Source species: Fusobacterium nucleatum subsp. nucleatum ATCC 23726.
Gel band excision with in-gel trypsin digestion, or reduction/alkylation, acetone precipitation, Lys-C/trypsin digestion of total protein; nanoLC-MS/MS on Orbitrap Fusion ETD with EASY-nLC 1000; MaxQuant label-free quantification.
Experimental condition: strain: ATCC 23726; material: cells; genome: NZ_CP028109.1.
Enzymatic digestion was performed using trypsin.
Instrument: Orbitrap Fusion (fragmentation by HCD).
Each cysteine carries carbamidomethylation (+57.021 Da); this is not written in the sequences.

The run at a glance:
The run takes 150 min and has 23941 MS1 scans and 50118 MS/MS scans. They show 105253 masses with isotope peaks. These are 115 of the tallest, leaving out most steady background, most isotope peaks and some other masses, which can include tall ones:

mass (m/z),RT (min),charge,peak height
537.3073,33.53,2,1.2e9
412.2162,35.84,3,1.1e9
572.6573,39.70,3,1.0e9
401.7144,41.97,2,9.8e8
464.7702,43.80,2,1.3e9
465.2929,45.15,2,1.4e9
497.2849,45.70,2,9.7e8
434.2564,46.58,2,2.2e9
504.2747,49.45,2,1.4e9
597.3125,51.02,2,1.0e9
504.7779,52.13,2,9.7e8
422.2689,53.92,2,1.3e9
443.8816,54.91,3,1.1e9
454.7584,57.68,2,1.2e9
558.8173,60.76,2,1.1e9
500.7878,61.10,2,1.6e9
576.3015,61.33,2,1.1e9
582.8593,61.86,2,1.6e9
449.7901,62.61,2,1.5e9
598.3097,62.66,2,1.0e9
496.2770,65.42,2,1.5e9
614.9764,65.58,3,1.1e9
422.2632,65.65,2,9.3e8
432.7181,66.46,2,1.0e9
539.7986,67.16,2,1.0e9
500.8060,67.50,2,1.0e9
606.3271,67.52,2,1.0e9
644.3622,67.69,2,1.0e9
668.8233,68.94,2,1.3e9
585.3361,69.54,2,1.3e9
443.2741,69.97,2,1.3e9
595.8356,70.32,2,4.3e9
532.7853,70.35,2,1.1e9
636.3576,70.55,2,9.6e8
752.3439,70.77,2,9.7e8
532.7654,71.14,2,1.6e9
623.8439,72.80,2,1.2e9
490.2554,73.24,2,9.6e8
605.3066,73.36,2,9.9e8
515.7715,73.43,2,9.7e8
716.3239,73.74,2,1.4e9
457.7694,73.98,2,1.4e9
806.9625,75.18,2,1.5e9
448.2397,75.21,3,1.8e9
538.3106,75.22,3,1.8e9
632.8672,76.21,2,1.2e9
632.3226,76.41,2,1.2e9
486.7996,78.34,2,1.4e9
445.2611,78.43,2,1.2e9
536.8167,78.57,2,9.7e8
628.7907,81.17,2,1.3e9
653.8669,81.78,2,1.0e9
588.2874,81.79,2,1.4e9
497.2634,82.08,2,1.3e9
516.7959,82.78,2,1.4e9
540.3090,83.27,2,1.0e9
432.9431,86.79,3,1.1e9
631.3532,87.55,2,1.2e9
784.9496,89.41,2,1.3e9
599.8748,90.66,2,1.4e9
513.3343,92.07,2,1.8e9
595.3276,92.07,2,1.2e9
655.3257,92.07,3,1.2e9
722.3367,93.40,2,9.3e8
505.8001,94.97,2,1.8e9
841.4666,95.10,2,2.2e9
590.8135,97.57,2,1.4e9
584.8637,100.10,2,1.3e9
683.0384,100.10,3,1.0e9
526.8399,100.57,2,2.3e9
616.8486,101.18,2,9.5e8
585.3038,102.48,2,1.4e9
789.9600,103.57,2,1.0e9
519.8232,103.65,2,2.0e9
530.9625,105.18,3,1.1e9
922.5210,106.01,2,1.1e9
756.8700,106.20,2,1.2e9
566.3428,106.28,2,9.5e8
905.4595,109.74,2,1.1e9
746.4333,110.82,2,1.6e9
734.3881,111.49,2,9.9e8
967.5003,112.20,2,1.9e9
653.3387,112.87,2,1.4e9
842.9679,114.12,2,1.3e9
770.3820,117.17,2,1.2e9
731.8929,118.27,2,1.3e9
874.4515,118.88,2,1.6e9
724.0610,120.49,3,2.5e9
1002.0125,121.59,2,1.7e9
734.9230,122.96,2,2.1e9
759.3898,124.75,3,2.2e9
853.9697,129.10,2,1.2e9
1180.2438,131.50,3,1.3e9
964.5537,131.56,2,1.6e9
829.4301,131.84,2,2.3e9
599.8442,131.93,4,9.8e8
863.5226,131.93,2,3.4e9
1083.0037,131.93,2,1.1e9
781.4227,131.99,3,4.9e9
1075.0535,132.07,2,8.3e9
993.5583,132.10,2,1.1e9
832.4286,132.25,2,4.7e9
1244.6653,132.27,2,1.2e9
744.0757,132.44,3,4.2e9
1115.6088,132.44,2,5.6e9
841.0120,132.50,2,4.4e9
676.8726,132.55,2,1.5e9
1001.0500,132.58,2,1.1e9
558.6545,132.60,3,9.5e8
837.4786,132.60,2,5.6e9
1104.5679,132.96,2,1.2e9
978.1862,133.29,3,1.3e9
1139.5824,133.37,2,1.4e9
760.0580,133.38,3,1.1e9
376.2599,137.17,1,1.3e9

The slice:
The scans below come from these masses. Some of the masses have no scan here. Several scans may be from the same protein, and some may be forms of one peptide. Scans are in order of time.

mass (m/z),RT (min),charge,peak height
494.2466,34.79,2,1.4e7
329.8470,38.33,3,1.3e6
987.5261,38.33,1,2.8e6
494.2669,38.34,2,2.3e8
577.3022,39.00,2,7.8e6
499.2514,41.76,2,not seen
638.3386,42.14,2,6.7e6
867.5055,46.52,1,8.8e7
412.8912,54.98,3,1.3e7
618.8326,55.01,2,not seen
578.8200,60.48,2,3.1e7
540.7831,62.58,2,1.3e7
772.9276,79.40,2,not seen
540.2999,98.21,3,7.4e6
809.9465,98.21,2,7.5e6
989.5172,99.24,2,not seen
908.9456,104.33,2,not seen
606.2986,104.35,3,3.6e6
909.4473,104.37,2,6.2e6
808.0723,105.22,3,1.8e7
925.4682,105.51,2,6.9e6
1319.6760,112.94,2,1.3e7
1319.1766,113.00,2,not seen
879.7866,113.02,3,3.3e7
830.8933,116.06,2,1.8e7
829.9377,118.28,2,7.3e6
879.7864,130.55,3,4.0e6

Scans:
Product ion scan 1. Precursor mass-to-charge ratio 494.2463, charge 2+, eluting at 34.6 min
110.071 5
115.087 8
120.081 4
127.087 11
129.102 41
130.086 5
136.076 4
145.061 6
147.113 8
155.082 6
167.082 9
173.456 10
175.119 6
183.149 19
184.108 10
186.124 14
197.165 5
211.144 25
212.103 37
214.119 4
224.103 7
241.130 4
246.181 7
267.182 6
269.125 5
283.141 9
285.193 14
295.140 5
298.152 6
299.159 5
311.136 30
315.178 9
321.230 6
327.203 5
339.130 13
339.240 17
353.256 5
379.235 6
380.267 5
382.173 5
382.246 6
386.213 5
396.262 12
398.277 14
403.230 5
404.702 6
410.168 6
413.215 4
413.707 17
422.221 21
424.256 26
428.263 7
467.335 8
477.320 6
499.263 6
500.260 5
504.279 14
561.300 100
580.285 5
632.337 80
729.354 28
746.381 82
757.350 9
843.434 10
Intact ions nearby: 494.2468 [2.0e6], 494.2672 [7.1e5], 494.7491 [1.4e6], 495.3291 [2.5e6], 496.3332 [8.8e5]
Annotation:
127.087: int(GP-CO)
145.061: b2
155.082: int(GP)
184.108: int(PN-CO)
212.103: int(PN)
214.119: a3
224.103: b3-H2O
269.125: int(GPN)
283.141: int(PNA)
315.178: int(GTR)
339.130: b4-NH3
386.213: int(AGTR)
403.230: y3
410.168: b5-NH3
413.215: y8-H2O++
413.707: y8-NH3++
422.221: y8++
428.263: int(GTRI)
504.279: y4
561.300: y5
632.337: y6
729.354: y7-NH3
746.381: y7
843.434: y8
First choice: SGPNAGTRID [near certain, 99%]
From: Pyridoxamine 5'-phosphate oxidase family protein (pdxH2, D5RCF9)

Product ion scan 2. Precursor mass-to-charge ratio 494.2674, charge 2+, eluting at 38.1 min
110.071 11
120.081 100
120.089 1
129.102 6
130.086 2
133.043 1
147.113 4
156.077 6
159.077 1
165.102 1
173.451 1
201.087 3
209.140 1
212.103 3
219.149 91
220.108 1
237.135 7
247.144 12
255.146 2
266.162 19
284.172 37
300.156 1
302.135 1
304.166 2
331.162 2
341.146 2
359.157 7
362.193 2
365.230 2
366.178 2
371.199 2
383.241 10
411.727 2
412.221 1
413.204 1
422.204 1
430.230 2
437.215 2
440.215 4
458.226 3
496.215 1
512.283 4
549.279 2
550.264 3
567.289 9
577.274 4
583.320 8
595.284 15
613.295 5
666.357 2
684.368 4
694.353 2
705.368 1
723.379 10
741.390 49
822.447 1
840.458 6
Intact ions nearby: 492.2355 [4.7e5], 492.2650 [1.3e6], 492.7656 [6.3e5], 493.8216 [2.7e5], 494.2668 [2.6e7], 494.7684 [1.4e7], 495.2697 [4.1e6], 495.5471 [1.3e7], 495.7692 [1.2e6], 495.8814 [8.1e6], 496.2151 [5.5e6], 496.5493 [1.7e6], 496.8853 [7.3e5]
Annotation:
110.071: imm. H
120.081: imm. F
129.102: y1-H2O
130.086: y1-NH3
147.113: y1
159.077: int(GT)
201.087: int(AE)
209.140: int(VH-CO)
219.149: a2
237.135: int(VH)
247.144: b2
266.162: y2-H2O
284.172: y2
300.156: int(AEV)
302.135: int(TAE)
304.166: b3
359.157: int(GTAE)
362.193: y7-H2O++
365.230: y3-H2O
366.178: int(EVH)
371.199: y7++
383.241: y3
411.727: y8-H2O++
412.221: y8-NH3++
437.215: int(AEVH)
512.283: y4
583.320: y5
666.357: y6-H2O
684.368: y6
723.379: y7-H2O
741.390: y7
822.447: y8-H2O
840.458: y8
First choice: FVGTAEVHK [near certain, 99%]
From: Pyridoxamine 5'-phosphate oxidase family protein (pdxH2, D5RCF9)

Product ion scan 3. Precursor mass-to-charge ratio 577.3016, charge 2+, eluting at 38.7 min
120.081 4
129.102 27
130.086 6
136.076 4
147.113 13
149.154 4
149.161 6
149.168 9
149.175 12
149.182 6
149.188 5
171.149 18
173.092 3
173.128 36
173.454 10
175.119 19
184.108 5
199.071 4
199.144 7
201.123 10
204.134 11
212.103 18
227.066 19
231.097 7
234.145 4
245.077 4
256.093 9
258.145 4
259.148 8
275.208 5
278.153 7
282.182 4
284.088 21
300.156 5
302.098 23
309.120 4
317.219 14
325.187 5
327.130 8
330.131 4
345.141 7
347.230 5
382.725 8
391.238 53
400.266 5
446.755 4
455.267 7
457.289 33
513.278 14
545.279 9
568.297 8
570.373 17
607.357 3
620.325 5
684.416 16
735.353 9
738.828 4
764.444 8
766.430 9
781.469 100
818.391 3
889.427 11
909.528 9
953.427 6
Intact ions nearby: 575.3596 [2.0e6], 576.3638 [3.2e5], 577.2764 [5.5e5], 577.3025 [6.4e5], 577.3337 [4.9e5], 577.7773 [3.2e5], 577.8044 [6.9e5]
Annotation:
175.119: y1
184.108: int(PN-CO)
212.103: int(PN)
227.066: b2-H2O
245.077: b2
284.088: b3-H2O
302.098: b3
325.187: int(PNI)
382.725: y7-NH3++
391.238: y7++
400.266: y3
446.755: y9-NH3++
455.267: y9++
457.289: y4
568.297: prec-H2O++
570.373: y5
607.357: int(PNIGPK)
684.416: y6
764.444: y7-NH3
781.469: y7
909.528: y9
First choice: EDGAPNIGPKR [near certain, 99%]
From: Pyridoxamine 5'-phosphate oxidase family protein (pdxH2, D5RCF9)

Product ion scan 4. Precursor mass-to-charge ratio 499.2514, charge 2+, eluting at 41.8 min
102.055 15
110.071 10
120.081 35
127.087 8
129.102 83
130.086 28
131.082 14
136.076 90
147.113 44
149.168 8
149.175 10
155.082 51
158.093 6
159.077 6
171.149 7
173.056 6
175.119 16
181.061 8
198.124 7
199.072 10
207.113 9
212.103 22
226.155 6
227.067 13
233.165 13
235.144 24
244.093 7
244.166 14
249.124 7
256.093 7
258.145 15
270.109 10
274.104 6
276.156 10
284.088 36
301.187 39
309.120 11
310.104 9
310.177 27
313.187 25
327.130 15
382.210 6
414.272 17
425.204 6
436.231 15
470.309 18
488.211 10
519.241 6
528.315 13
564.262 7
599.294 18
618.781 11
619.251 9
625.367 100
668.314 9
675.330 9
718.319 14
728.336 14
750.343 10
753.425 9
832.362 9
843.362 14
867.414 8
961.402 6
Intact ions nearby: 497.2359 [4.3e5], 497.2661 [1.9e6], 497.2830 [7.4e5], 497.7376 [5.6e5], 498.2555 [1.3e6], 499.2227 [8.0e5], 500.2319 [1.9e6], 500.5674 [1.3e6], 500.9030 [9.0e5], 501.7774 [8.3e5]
Compared with scan 3, the neutral mass is about 156.10 Da lighter. Shifted by that mass: that scan's y3 to 244.166 (y2 here), y4 to 301.187 (y3 here), y5 to 414.272 (y4 here), y6 to 528.315 (y5 here), y7 to 625.367 (y6 here).
Annotation:
102.055: a1
129.102: y1-H2O
130.086: y1-NH3
147.113: y1
226.155: y2-H2O
227.067: b2-H2O
244.093: int(DGA)
244.166: y2
274.104: a3
284.088: b3-H2O
301.187: y3
313.187: y6++
382.210: int(PNIG)
414.272: y4
528.315: y5
625.367: y6
753.425: y8
First choice: EDGAPNIGPK [near certain, 99%]
From: Pyridoxamine 5'-phosphate oxidase family protein (pdxH2, D5RCF9)

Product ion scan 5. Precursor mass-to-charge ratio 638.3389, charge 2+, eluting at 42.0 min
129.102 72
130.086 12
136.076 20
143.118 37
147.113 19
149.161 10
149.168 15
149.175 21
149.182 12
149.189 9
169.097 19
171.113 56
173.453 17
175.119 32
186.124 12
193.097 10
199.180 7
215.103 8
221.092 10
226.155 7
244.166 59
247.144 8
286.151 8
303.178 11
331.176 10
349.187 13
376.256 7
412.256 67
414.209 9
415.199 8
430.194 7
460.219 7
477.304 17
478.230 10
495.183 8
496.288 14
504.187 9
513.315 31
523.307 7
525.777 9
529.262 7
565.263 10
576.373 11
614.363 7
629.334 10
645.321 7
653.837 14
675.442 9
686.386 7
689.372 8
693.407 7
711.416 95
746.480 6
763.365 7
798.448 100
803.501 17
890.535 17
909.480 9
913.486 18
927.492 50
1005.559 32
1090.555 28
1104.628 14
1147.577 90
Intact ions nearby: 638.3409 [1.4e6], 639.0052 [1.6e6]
Annotation:
136.076: imm. Y
169.097: b2-NH3
175.119: y1
186.124: b2
193.097: int(GY-CO)
221.092: int(GY)
286.151: y2-NH3
303.178: y2
331.176: b3-H2O
349.187: b3
460.219: b4-H2O
478.230: b4
496.288: y4-NH3
513.315: y4
565.263: b5
614.363: y5
629.334: prec-H2O++
693.407: y6-H2O
711.416: y6
763.365: b7
798.448: y7
909.480: y8-H2O
927.492: y8
1090.555: y9
1147.577: y10
First choice: KGYESPTPIQR [near certain, 99%]
From: RNA helicase (HMPREF0397_1226, D5RDE1)

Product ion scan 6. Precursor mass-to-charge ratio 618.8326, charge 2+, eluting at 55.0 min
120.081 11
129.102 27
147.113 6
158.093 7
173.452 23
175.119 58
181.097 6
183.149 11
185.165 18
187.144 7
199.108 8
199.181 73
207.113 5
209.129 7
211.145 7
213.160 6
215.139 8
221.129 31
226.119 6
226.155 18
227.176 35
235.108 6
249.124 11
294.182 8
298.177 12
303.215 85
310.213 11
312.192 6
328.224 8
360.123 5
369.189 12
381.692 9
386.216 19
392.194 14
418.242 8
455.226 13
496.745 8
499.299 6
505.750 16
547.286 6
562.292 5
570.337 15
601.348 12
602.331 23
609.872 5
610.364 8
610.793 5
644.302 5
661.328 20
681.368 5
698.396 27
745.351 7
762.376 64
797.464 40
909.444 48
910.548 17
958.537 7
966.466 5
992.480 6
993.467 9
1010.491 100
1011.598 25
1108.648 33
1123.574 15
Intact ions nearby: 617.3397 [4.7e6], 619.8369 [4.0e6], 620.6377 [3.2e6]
Annotation:
120.081: imm. F
158.093: y1-NH3
175.119: y1
187.144: int(LT-CO)
199.181: a2
215.139: int(LT)
221.129: int(TF-CO)
227.176: b2
249.124: int(TF)
303.215: y2
310.213: b3-H2O
328.224: b3
381.692: y6++
418.242: y3
455.226: y7++
496.745: y8-H2O++
505.750: y8++
547.286: y4
562.292: y9++
644.302: y5-NH3
661.328: y5
745.351: y6-NH3
762.376: y6
909.444: y7
992.480: y8-H2O
993.467: y8-NH3
1010.491: y8
1123.574: y9
First choice: ILTFTNEDKR [near certain, 99%]
From: RNA helicase (HMPREF0397_1226, D5RDE1)
Likely co-fragmented peptide: KPTIVQAIPNR (2+), giving b2 226.155, y3 386.216, y4 499.299, y5 570.337, y6 698.396, y7 797.464, y8 910.548, y9 1011.598, y10 1108.648

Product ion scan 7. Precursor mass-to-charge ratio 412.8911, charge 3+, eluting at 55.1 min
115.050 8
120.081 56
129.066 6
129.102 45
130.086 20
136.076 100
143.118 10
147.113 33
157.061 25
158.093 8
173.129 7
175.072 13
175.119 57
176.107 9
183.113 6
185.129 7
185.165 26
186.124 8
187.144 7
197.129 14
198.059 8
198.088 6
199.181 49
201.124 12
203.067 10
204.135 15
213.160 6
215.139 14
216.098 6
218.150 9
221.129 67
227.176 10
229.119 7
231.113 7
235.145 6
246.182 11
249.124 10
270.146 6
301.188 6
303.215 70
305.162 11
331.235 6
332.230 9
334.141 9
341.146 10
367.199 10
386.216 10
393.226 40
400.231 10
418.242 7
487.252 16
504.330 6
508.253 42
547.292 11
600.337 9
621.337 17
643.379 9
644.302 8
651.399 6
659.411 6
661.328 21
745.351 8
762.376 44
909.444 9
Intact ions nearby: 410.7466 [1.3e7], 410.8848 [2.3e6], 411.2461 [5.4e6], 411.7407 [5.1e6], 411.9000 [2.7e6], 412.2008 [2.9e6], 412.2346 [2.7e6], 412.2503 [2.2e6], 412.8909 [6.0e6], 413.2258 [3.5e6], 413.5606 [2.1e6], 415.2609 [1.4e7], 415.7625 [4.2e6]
Same neutral mass as scan 6, in a different charge state and at about the same time. Recurring here: scan 6's b2, y1, y2, y3, y5, y6 and y7.
Annotation:
120.081: imm. F
158.093: y1-NH3
175.119: y1
199.181: a2
227.176: b2
303.215: y2
400.231: y3-H2O
418.242: y3
644.302: y5-NH3
661.328: y5
745.351: y6-NH3
762.376: y6
909.444: y7
First choice: ILTFTNEDKR [near certain, 99%]
From: RNA helicase (HMPREF0397_1226, D5RDE1)

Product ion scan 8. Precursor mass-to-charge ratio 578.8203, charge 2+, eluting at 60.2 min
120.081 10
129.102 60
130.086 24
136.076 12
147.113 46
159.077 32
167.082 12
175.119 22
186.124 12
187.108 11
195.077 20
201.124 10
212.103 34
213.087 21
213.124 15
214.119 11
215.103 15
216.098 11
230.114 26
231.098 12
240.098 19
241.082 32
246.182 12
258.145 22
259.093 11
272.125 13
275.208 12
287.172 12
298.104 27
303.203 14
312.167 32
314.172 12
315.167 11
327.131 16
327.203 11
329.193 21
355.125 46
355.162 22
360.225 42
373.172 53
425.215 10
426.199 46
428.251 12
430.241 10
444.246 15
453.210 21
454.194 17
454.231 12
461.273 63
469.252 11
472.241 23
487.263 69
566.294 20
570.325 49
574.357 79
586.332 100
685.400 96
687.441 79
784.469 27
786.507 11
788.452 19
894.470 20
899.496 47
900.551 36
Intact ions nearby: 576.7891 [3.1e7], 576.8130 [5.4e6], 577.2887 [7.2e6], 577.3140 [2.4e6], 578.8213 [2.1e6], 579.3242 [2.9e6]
Annotation:
159.077: b2
175.119: y1
258.145: b3
272.125: int(GVD)
312.167: y3-NH3
314.172: int(VDV)
329.193: y3
355.162: b4-H2O
373.172: b4
430.241: y4
444.246: a5
454.231: b5-H2O
469.252: y5-H2O
472.241: b5
487.263: y5
586.332: y6
685.400: y7
784.469: y8
899.496: y9
First choice: TGVDVVVGTPGR [near certain, 99%]
From: RNA helicase (HMPREF0397_1226, D5RDE1)
Likely co-fragmented peptide: QEGGVILTGGVK (2+), giving y1 147.113, y2 246.182, y3 303.203, y4 360.225, y5 461.273, y6 574.357, y7 687.441, y8 786.507, y10 900.551

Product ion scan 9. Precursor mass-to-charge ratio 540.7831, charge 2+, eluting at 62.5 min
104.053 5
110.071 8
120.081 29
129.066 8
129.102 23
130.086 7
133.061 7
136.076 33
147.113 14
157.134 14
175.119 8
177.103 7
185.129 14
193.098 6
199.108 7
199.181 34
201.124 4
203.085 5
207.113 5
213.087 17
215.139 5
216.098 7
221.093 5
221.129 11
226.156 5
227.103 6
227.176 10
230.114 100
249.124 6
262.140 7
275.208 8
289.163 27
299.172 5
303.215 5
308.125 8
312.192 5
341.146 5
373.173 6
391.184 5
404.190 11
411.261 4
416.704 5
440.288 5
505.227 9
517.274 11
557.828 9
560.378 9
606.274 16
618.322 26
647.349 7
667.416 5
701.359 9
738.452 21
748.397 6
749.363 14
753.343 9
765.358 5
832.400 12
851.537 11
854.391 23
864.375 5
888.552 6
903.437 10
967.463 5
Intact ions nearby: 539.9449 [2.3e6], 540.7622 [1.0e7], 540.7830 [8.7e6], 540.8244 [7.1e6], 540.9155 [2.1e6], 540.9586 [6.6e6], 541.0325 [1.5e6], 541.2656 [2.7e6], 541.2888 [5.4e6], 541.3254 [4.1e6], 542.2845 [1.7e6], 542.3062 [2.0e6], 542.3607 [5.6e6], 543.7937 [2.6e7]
Compared with scan 6, the neutral mass is about 156.10 Da lighter. The peaks in common include scan 6's b2. Moved by the same mass: scan 6's y2 to 147.113 (y1 here), y3 to 262.140 (y2 here), y4 to 391.184 (y3 here), y5 to 505.227 (y4 here), y6 to 606.274 (y5 here).
Annotation:
120.081: imm. F
129.102: y1-H2O
130.086: y1-NH3
147.113: y1
199.181: a2
227.176: b2
262.140: y2
373.173: y3-H2O
391.184: y3
505.227: y4
606.274: y5
753.343: y6
854.391: y7
First choice: ILTFTNEDK [near certain, 99%]
From: RNA helicase (HMPREF0397_1226, D5RDE1)
Likely co-fragmented peptide: IAM[Oxidation]MTLDGGR (2+), giving y1 175.119, b2 185.129, y3 289.163, y4 404.190, y5 517.274, y6 618.322, y7 749.363

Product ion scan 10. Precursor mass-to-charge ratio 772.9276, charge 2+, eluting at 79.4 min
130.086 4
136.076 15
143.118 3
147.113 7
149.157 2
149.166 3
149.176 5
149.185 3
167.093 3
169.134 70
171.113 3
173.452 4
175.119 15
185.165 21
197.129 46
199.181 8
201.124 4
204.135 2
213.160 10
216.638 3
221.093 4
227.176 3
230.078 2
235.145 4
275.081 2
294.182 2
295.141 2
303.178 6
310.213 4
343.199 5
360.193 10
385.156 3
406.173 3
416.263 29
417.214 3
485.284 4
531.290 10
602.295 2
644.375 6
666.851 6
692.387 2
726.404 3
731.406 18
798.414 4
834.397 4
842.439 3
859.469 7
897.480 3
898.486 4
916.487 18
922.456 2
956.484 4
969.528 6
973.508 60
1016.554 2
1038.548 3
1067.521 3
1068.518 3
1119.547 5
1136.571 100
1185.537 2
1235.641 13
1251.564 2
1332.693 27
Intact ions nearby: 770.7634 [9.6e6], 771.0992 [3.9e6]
Annotation:
136.076: imm. Y
169.134: int(PV-CO)
175.119: y1
185.165: a2
197.129: int(PV)
201.124: int(SI)
213.160: b2
221.093: int(YG)
303.178: y2
310.213: b3
360.193: int(PVY)
406.173: int(YGGQ)
416.263: y3
417.214: int(PVYG)
531.290: y4
602.295: int(PVYGGQ)
644.375: y5
666.851: y12++
731.406: y6
842.439: y7-NH3
859.469: y7
916.487: y8
956.484: y9-NH3
973.508: y9
1119.547: y10-NH3
1136.571: y10
1235.641: y11
1332.693: y12
First choice: VIPVYGGQSIDIQR [near certain, 99%]
From: RNA helicase (HMPREF0397_1226, D5RDE1)

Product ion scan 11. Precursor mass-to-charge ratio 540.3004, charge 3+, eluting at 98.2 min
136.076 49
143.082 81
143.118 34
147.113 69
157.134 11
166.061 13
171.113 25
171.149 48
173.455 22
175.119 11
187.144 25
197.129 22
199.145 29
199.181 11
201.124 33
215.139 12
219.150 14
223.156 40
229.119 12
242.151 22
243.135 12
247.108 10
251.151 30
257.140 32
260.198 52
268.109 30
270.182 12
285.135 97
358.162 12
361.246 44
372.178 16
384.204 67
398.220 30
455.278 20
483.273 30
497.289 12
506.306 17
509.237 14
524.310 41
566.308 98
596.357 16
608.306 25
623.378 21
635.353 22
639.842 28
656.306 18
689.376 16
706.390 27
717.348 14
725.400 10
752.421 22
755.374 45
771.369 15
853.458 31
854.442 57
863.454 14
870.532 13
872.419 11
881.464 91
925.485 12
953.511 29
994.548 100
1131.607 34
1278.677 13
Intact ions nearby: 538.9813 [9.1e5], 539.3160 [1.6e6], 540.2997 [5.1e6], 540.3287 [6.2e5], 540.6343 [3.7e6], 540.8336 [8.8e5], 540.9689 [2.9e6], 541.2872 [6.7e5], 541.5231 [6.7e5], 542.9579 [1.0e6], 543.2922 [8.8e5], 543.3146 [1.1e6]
Annotation:
136.076: imm. Y
143.082: b2
143.118: int(AV-CO)
147.113: y1
171.113: int(AV)
171.149: int(VV-CO)
187.144: int(TL-CO)
197.129: int(TL-H2O)
199.145: int(VV)
201.124: int(EV-CO)
215.139: int(TL)
223.156: int(HI-CO)
229.119: int(EV)
242.151: b3
243.135: int(IE)
251.151: int(HI)
257.140: int(FH-CO)
260.198: y2
270.182: int(AVV)
285.135: int(FH)
358.162: int(EEV)
361.246: y3
372.178: int(IEE)
384.204: int(VFH)
398.220: int(FHI)
483.273: int(VVFH)
497.289: int(VFHI)
509.237: int(HIEE)
524.310: y4
566.308: y9++
623.378: y5
639.842: y10++
689.376: y11++
752.421: y6
863.454: y7-H2O
881.464: y7
994.548: y8
1131.607: y9
1278.677: y10
First choice: AAVVFHIEEVYTLK [near certain, 99%]
From: Pyridoxamine 5'-phosphate oxidase family protein (pdxH2, D5RCF9)

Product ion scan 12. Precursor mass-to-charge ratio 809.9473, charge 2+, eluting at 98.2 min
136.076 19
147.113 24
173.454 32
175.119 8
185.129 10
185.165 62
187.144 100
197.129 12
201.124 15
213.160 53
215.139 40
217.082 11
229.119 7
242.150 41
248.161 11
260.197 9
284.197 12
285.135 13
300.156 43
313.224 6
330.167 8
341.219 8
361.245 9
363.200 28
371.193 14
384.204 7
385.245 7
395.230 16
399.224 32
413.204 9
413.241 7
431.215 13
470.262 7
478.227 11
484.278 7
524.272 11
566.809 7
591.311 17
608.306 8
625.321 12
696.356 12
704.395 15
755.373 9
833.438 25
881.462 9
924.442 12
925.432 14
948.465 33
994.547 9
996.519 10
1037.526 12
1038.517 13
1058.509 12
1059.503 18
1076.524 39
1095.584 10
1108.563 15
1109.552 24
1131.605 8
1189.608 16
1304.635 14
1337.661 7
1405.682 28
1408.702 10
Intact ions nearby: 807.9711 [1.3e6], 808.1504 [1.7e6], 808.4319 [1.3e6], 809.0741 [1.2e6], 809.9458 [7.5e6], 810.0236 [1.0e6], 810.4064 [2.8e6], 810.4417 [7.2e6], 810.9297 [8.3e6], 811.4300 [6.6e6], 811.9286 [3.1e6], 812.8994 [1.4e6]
Same neutral mass as scan 11, in a different charge state and at about the same time. The peaks in common include scan 11's b3, y1, y2, y3, y7, y8 and y9.
Annotation:
136.076: imm. Y
147.113: y1
242.150: b3
260.197: y2
313.224: a4
341.219: b4
361.245: y3
881.462: y7
994.547: y8
996.519: b9
1095.584: b10
1131.605: y9
First choice: AAVVFHIEEVYTLK [very likely, 90%]
From: Pyridoxamine 5'-phosphate oxidase family protein (pdxH2, D5RCF9)
Likely co-fragmented peptide: TITDIQDEILDSTR (2+), giving y1 175.119, b2 215.139, y3 363.200, b4 431.215, y4 478.227, y5 591.311, y6 704.395, y7 833.438, y8 948.465, y9 1076.524, y10 1189.608, y11 1304.635, y12 1405.682

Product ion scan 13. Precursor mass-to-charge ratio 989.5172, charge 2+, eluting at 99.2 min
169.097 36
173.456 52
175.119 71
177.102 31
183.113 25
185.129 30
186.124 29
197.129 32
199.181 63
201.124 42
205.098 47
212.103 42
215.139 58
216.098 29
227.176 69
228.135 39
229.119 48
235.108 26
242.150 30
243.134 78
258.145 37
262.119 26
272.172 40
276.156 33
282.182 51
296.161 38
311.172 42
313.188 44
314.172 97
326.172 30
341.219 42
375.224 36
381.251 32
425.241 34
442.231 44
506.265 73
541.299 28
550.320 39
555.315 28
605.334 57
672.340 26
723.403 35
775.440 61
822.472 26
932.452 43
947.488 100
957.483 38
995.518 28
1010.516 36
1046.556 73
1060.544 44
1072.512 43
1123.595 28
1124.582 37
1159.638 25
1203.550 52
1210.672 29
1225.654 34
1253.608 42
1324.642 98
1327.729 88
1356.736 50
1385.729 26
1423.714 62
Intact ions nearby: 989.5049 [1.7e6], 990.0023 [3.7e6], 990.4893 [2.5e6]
Annotation:
215.139: a2
243.134: b2
296.161: b3-H2O
313.188: int(ALQ)
314.172: b3
341.219: int(LQV)
550.320: y5
555.315: b5
995.518: y9
1253.608: y11
1324.642: y12
1423.714: y13
First choice: ELALQVAEEMNSLSTSKK [very likely, 90%]
From: RNA helicase (HMPREF0397_1226, D5RDE1)
Likely co-fragmented peptide: GFGSTNSPAIVGDGIVMVEK (2+), giving b2 205.098, b3 262.119, y2 276.156, y3 375.224, y4 506.265, y5 605.334, y7 775.440, b10 932.452, y9 947.488, y10 1046.556, y11 1159.638, y13 1327.729

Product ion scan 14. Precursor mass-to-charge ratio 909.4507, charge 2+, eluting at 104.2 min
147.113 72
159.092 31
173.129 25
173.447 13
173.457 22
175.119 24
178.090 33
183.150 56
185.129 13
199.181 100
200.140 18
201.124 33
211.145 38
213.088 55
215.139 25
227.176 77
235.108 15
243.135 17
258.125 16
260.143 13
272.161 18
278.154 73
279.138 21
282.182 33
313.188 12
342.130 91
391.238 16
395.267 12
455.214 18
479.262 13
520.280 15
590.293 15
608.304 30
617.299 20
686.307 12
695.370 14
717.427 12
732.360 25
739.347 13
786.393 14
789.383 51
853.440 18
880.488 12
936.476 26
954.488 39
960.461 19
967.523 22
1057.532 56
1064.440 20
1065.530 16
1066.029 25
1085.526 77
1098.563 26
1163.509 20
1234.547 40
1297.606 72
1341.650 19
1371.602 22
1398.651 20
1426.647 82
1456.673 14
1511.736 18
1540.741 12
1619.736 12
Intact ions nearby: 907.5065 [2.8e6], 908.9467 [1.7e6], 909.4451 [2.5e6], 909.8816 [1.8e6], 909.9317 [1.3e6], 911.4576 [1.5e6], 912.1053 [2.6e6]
Annotation:
147.113: y1
260.143: y2-H2O
278.154: y2
342.130: int(PDE)
391.238: y3
455.214: int(PDEI)
520.280: y4
617.299: y5-H2O
695.370: b5
732.360: y6
853.440: b7
936.476: b8-H2O
954.488: b8
1057.532: a9
1085.526: b9
1297.606: b11
1398.651: y12-H2O
1426.647: b12
1511.736: y13-H2O
First choice: RMLFFSATMPDEIMK isolated at M+1 [near certain, 99%]
From: RNA helicase (HMPREF0397_1226, D5RDE1)

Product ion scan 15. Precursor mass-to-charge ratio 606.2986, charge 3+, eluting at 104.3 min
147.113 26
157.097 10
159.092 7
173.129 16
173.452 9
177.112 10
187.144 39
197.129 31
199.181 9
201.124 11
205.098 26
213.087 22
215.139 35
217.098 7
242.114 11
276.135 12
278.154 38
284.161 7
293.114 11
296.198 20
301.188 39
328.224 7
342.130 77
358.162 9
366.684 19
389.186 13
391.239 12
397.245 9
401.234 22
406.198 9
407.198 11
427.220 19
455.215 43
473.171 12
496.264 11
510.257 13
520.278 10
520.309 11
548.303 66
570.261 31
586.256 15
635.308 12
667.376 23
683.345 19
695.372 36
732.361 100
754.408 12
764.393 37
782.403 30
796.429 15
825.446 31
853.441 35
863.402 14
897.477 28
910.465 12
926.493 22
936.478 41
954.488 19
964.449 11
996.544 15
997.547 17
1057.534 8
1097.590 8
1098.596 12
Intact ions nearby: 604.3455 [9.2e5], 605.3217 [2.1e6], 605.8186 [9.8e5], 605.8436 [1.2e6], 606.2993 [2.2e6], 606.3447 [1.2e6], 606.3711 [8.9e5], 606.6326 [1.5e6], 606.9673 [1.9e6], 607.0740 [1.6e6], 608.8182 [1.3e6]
Annotation:
147.113: y1
213.087: int(PD)
278.154: y2
342.130: int(PDE)
358.162: int(DEI)
366.684: y6++
391.239: y3
401.234: b3
427.220: b7++
455.215: int(PDEI)
473.171: int(MPDE)
520.278: y4
520.309: a4
548.303: b4
586.256: int(PDEIM)
635.308: y5
667.376: a5
695.372: b5
732.361: y6
754.408: a6
764.393: b6-H2O
782.403: b6
825.446: a7
853.441: b7
863.402: y7
926.493: a8
936.478: b8-H2O
954.488: b8
964.449: y8
First choice: RMLFFSATMPDEIMK [near certain, 99%]
From: RNA helicase (HMPREF0397_1226, D5RDE1)
Likely co-fragmented peptide: ITVTLIYEMK (2+), giving b2 215.139, y3 407.198, y4 570.261, y5 683.345, y6 796.429, y7 897.477, y8 996.544, y9 1097.590

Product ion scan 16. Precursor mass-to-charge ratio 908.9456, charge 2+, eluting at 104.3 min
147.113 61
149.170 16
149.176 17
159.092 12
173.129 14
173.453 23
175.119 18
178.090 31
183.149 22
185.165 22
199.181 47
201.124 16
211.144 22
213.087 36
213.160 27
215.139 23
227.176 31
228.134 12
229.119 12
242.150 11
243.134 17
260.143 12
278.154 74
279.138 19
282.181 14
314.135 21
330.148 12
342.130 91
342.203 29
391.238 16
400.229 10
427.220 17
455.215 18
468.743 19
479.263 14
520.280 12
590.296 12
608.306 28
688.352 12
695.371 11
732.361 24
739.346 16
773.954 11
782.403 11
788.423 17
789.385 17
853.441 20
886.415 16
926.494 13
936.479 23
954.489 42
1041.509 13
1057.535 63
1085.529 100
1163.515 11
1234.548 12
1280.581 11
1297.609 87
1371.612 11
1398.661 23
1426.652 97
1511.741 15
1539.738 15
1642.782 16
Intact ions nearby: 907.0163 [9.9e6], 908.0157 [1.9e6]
The same neutral mass as scan 15, at another charge and at about the same time. Shared peaks include that scan's b7, b7++, b8, y1, y2, y3, y4 and y6.
Annotation:
147.113: y1
213.087: int(PD)
215.139: int(EI-CO)
243.134: int(EI)
260.143: y2-H2O
278.154: y2
330.148: int(TMP)
342.130: int(PDE)
391.238: y3
427.220: b7++
455.215: int(PDEI)
468.743: b8-H2O++
520.280: y4
695.371: b5
732.361: y6
782.403: b6
853.441: b7
926.494: a8
936.479: b8-H2O
954.489: b8
1057.535: a9
1085.529: b9
1280.581: b11-NH3
1297.609: b11
1398.661: a12
1426.652: b12
1511.741: y13-H2O
1539.738: b13
1642.782: y14-H2O
First choice: RMLFFSATMPDEIMK [near certain, 99%]
From: RNA helicase (HMPREF0397_1226, D5RDE1)

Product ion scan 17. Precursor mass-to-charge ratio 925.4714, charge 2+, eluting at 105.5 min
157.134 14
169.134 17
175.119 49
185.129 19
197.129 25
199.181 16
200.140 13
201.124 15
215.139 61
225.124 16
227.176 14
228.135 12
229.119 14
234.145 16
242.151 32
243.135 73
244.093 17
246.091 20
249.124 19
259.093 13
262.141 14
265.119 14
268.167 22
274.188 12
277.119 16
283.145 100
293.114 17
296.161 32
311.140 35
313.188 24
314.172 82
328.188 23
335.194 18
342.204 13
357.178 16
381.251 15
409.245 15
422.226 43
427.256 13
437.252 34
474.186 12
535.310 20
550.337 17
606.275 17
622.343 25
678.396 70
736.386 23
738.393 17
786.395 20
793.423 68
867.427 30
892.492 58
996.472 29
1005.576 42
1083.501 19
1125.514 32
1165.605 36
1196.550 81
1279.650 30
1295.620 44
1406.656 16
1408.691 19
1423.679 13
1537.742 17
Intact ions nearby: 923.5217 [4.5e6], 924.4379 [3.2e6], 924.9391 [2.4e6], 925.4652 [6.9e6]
Against scan 13, this peptide measures about 128.09 Da lighter. Shared peaks include scan 13's b2 and b3. Moved by the same mass: scan 13's y5 to 422.226 (y4 here), y9 to 867.427 (y8 here), y11 to 1125.514 (y10 here), y12 to 1196.550 (y11 here), y13 to 1295.620 (y12 here).
Annotation:
215.139: a2
225.124: b2-H2O
234.145: y2
243.135: b2
296.161: b3-H2O
313.188: int(ALQ)
314.172: b3
335.194: y3
409.245: b4-H2O
422.226: y4
427.256: b4
535.310: y5
622.343: y6
736.386: y7
867.427: y8
996.472: y9
1125.514: y10
1196.550: y11
1295.620: y12
1406.656: y13-NH3
1423.679: y13
First choice: ELALQVAEEMNSLSTSK [very likely, 90%]
From: RNA helicase (HMPREF0397_1226, D5RDE1)

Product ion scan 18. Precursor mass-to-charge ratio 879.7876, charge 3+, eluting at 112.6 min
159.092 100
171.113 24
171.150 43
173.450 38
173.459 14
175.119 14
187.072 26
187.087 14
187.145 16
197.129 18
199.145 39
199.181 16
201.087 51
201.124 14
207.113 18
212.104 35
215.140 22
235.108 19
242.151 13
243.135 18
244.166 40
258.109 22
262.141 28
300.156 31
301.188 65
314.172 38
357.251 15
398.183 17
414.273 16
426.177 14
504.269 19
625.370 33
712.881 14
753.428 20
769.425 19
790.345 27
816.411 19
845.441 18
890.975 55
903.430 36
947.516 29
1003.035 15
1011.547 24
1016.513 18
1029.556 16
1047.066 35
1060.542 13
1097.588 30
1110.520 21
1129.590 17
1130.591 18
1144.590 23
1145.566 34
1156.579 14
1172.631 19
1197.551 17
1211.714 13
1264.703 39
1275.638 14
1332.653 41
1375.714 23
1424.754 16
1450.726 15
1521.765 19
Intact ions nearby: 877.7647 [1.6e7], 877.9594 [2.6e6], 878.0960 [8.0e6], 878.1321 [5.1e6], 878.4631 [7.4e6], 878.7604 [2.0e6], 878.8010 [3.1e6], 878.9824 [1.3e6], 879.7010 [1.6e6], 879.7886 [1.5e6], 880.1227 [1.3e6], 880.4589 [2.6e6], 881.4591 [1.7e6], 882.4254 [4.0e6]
Relative to scan 4, the neutral mass is about 1639.85 Da heavier. The peaks in common include scan 4's y2, y3, y4, y6 and y8.
Annotation:
159.092: imm. W
187.072: b2
244.166: y2
258.109: b3
301.188: y3
414.273: y4
426.177: b4-H2O
625.370: y6
712.881: y14++
753.428: y8
769.425: y15++
890.975: y17++
947.516: y18++
1003.035: y19-NH3++
1011.547: y19++
1047.066: y20++
1097.588: y21++
1424.754: y14
First choice: EGAWTAQLGWIATVREDGAPNIGPK [near certain, 99%]
From: Pyridoxamine 5'-phosphate oxidase family protein (pdxH2, D5RCF9)

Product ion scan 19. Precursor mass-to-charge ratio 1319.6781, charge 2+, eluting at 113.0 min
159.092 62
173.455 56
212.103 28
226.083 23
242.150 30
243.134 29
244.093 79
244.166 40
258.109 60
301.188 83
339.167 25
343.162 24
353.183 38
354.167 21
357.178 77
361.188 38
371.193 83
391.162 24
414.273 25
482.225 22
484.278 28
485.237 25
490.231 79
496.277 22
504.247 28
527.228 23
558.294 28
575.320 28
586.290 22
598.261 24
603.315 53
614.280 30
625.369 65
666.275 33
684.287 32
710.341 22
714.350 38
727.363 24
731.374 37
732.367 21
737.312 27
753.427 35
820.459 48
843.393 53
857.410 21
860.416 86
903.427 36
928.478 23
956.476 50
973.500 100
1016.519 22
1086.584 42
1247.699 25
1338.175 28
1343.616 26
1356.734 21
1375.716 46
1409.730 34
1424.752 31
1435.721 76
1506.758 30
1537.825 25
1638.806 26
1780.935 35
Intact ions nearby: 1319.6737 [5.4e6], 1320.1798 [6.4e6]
Annotation:
159.092: imm. W
244.093: int(DGA)
244.166: y2
258.109: b3
301.188: y3
414.273: y4
527.228: b5-H2O
598.261: b6-H2O
625.369: y6
753.427: y8
857.410: b8
1424.752: y14
1537.825: y15
1780.935: y17
First choice: EGAWTAQLGWIATVREDGAPNIGPK isolated at M+1 [very likely, 90%]
From: Pyridoxamine 5'-phosphate oxidase family protein (pdxH2, D5RCF9)

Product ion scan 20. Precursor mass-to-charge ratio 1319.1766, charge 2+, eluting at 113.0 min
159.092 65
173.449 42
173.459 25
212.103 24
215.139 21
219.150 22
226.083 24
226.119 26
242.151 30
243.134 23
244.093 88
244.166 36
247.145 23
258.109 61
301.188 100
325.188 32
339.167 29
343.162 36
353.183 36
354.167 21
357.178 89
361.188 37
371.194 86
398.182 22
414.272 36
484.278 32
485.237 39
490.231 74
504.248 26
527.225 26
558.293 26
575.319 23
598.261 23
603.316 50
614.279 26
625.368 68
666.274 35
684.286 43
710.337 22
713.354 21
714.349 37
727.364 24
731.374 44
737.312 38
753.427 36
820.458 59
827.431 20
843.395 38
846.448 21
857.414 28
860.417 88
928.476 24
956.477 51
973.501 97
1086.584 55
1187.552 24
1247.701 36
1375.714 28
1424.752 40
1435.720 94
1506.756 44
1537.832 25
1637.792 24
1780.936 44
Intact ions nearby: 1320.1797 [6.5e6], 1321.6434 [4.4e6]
The same neutral mass as scan 18, in a different charge state and at about the same time. Shared peaks include scan 18's b3, y2, y3, y4, y6, y8 and y14.
Annotation:
159.092: imm. W
226.119: int(GAP)
244.093: int(DGA)
244.166: y2
258.109: b3
301.188: y3
325.188: int(PNI)
414.272: y4
527.225: b5-H2O
598.261: b6-H2O
625.368: y6
753.427: y8
857.414: b8
1424.752: y14
1537.832: y15
1780.936: y17
First choice: EGAWTAQLGWIATVREDGAPNIGPK [very likely, 90%]
From: Pyridoxamine 5'-phosphate oxidase family protein (pdxH2, D5RCF9)

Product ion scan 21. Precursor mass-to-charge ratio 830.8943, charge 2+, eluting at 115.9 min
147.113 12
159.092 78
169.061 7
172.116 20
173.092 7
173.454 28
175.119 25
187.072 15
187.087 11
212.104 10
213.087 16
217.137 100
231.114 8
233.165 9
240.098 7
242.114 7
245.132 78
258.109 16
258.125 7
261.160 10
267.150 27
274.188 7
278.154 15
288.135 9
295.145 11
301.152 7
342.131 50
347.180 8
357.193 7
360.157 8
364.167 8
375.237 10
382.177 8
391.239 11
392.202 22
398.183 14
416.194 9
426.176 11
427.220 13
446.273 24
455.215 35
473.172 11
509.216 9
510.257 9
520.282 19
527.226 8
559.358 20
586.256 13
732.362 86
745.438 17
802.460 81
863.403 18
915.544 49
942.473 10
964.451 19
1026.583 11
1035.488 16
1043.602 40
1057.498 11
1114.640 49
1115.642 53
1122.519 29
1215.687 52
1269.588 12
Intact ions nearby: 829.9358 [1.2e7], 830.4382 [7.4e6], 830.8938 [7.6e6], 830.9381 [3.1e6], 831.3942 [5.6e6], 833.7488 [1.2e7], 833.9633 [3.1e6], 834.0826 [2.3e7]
Against scan 15, the neutral mass is about 156.10 Da lighter. The peaks in common include scan 15's y1, y2, y3, y4, y6, y7 and y8. Moved by the same mass: that scan's b3 to 245.132 (b2 here), b4 to 392.202 (b3 here).
Annotation:
147.113: y1
217.137: a2
245.132: b2
278.154: y2
342.131: int(PDE)
364.167: int(FFS-H2O)
382.177: int(FFS)
391.239: y3
392.202: b3
455.215: int(PDEI)
473.172: int(MPDE)
520.282: y4
586.256: int(PDEIM)
732.362: y6
863.403: y7
964.451: y8
1035.488: y9
1122.519: y10
1269.588: y11
First choice: MLFFSATMPDEIMK [near certain, 99%]
From: RNA helicase (HMPREF0397_1226, D5RDE1)
Likely co-fragmented peptide: EGAWTAQLGWIATVR (2+), giving y1 175.119, b2 187.072, b3 258.109, y2 274.188, y3 375.237, y4 446.273, y5 559.358, y6 745.438, y7 802.460, y8 915.544, y9 1043.602, y10 1114.640, y11 1215.687

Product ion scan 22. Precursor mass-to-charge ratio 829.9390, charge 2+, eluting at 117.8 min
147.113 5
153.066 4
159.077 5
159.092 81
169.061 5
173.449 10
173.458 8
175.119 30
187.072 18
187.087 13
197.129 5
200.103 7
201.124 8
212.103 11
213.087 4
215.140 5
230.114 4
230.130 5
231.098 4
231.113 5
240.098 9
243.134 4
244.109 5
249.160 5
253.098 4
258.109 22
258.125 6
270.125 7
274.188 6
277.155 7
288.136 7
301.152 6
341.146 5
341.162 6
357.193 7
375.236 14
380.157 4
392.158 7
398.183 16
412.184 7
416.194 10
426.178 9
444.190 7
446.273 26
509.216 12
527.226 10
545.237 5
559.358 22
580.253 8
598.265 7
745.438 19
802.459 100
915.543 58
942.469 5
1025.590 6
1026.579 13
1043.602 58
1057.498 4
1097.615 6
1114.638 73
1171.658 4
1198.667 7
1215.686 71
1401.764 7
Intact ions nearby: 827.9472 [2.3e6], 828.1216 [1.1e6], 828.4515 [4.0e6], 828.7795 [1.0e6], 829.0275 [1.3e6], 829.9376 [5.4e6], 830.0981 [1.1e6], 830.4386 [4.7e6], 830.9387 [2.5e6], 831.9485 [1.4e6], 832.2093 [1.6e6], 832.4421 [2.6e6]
Against scan 20, this peptide measures about 978.48 Da lighter. Recurring here: scan 20's b3. Shifted by that mass: that scan's y14 to 446.273 (y4 here), y15 to 559.358 (y5 here), y17 to 802.459 (y7 here).
Annotation:
159.077: a2
159.092: imm. W
169.061: b2-H2O
175.119: y1
187.072: b2
200.103: int(AQ)
201.124: int(TV)
230.114: a3
230.130: int(AW-CO)
240.098: b3-H2O
244.109: int(GW)
258.109: b3
258.125: int(AW)
270.125: int(WT-H2O)
274.188: y2
288.136: int(WT)
301.152: int(TAQ)
357.193: int(LGW)
375.236: y3
416.194: a4
426.178: b4-H2O
444.190: b4
446.273: y4
527.226: b5-H2O
545.237: b5
559.358: y5
598.265: b6-H2O
745.438: y6
802.459: y7
915.543: y8
1025.590: y9-H2O
1026.579: y9-NH3
1043.602: y9
1097.615: y10-NH3
1114.638: y10
1198.667: y11-NH3
1215.686: y11
1401.764: y12
First choice: EGAWTAQLGWIATVR [near certain, 99%]
From: Pyridoxamine 5'-phosphate oxidase family protein (pdxH2, D5RCF9)

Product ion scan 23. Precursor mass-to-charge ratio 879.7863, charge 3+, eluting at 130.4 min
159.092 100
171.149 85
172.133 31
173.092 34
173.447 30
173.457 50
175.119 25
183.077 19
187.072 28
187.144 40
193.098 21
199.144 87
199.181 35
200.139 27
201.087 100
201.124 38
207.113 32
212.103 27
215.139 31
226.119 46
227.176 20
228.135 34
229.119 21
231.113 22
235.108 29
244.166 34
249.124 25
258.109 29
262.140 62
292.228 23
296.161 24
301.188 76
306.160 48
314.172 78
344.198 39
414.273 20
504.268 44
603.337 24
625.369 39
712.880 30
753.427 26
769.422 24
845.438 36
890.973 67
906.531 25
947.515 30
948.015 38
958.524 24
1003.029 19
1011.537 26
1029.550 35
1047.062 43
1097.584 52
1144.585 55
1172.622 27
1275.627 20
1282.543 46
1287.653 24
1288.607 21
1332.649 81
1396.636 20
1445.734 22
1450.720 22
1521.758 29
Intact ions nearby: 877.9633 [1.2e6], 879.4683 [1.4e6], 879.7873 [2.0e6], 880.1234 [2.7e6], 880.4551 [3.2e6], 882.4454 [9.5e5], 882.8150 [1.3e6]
Same neutral mass as scan 20, in a different charge state, but 17 min later. The peaks in common include that scan's b3, y2, y3, y4, y6 and y8.
Annotation:
159.092: imm. W
187.072: b2
226.119: int(GAP)
244.166: y2
258.109: b3
301.188: y3
414.273: y4
625.369: y6
712.880: y14++
753.427: y8
769.422: y15++
890.973: y17++
947.515: y18++
948.015: y18++ isotope
1003.029: y19-NH3++
1011.537: y19++
1047.062: y20++
1097.584: y21++
First choice: EGAWTAQLGWIATVREDGAPNIGPK [near certain, 99%]
From: Pyridoxamine 5'-phosphate oxidase family protein (pdxH2, D5RCF9)

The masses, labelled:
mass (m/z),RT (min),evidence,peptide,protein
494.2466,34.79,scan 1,SGPNAGTRID,pdxH2
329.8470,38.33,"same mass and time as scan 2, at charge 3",FVGTAEVHK,pdxH2
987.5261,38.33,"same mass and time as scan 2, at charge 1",FVGTAEVHK,pdxH2
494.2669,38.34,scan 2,FVGTAEVHK,pdxH2
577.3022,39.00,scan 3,EDGAPNIGPKR,pdxH2
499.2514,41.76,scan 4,EDGAPNIGPK,pdxH2
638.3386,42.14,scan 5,KGYESPTPIQR,RNA helicase (D5RDE1)
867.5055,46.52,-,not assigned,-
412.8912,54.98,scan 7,ILTFTNEDKR,RNA helicase (D5RDE1)
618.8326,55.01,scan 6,ILTFTNEDKR,RNA helicase (D5RDE1)
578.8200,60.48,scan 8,TGVDVVVGTPGR,RNA helicase (D5RDE1)
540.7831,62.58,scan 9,ILTFTNEDK,RNA helicase (D5RDE1)
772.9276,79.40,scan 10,VIPVYGGQSIDIQR,RNA helicase (D5RDE1)
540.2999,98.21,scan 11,AAVVFHIEEVYTLK,pdxH2
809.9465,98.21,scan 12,AAVVFHIEEVYTLK,pdxH2
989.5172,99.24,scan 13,ELALQVAEEMNSLSTSKK,RNA helicase (D5RDE1)
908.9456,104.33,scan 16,RMLFFSATMPDEIMK,RNA helicase (D5RDE1)
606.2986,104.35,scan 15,RMLFFSATMPDEIMK,RNA helicase (D5RDE1)
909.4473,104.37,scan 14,RMLFFSATMPDEIMK isolated at M+1,RNA helicase (D5RDE1)
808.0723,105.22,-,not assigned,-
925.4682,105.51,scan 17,ELALQVAEEMNSLSTSK,RNA helicase (D5RDE1)
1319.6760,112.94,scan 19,EGAWTAQLGWIATVREDGAPNIGPK isolated at M+1,pdxH2
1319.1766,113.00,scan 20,EGAWTAQLGWIATVREDGAPNIGPK,pdxH2
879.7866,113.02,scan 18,EGAWTAQLGWIATVREDGAPNIGPK,pdxH2
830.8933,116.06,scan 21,MLFFSATMPDEIMK,RNA helicase (D5RDE1)
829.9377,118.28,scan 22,EGAWTAQLGWIATVR,pdxH2
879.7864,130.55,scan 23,EGAWTAQLGWIATVREDGAPNIGPK,pdxH2

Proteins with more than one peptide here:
- Scans 1, 2, 3, 4, 11, 12, 18, 19, 20, 22 and 23: 7 peptides of Pyridoxamine 5'-phosphate oxidase family protein (pdxH2, D5RCF9). These scans cover residues 18-43, 88-96 and 117-140 of its 140 residues.
- Scans 5, 6, 7, 8, 9, 10, 13, 14, 15, 16, 17 and 21: 9 peptides of RNA helicase (HMPREF0397_1226, D5RDE1). These scans cover residues 26-36, 87-104, 107-120, 125-136 and 174-197 of its 528 residues.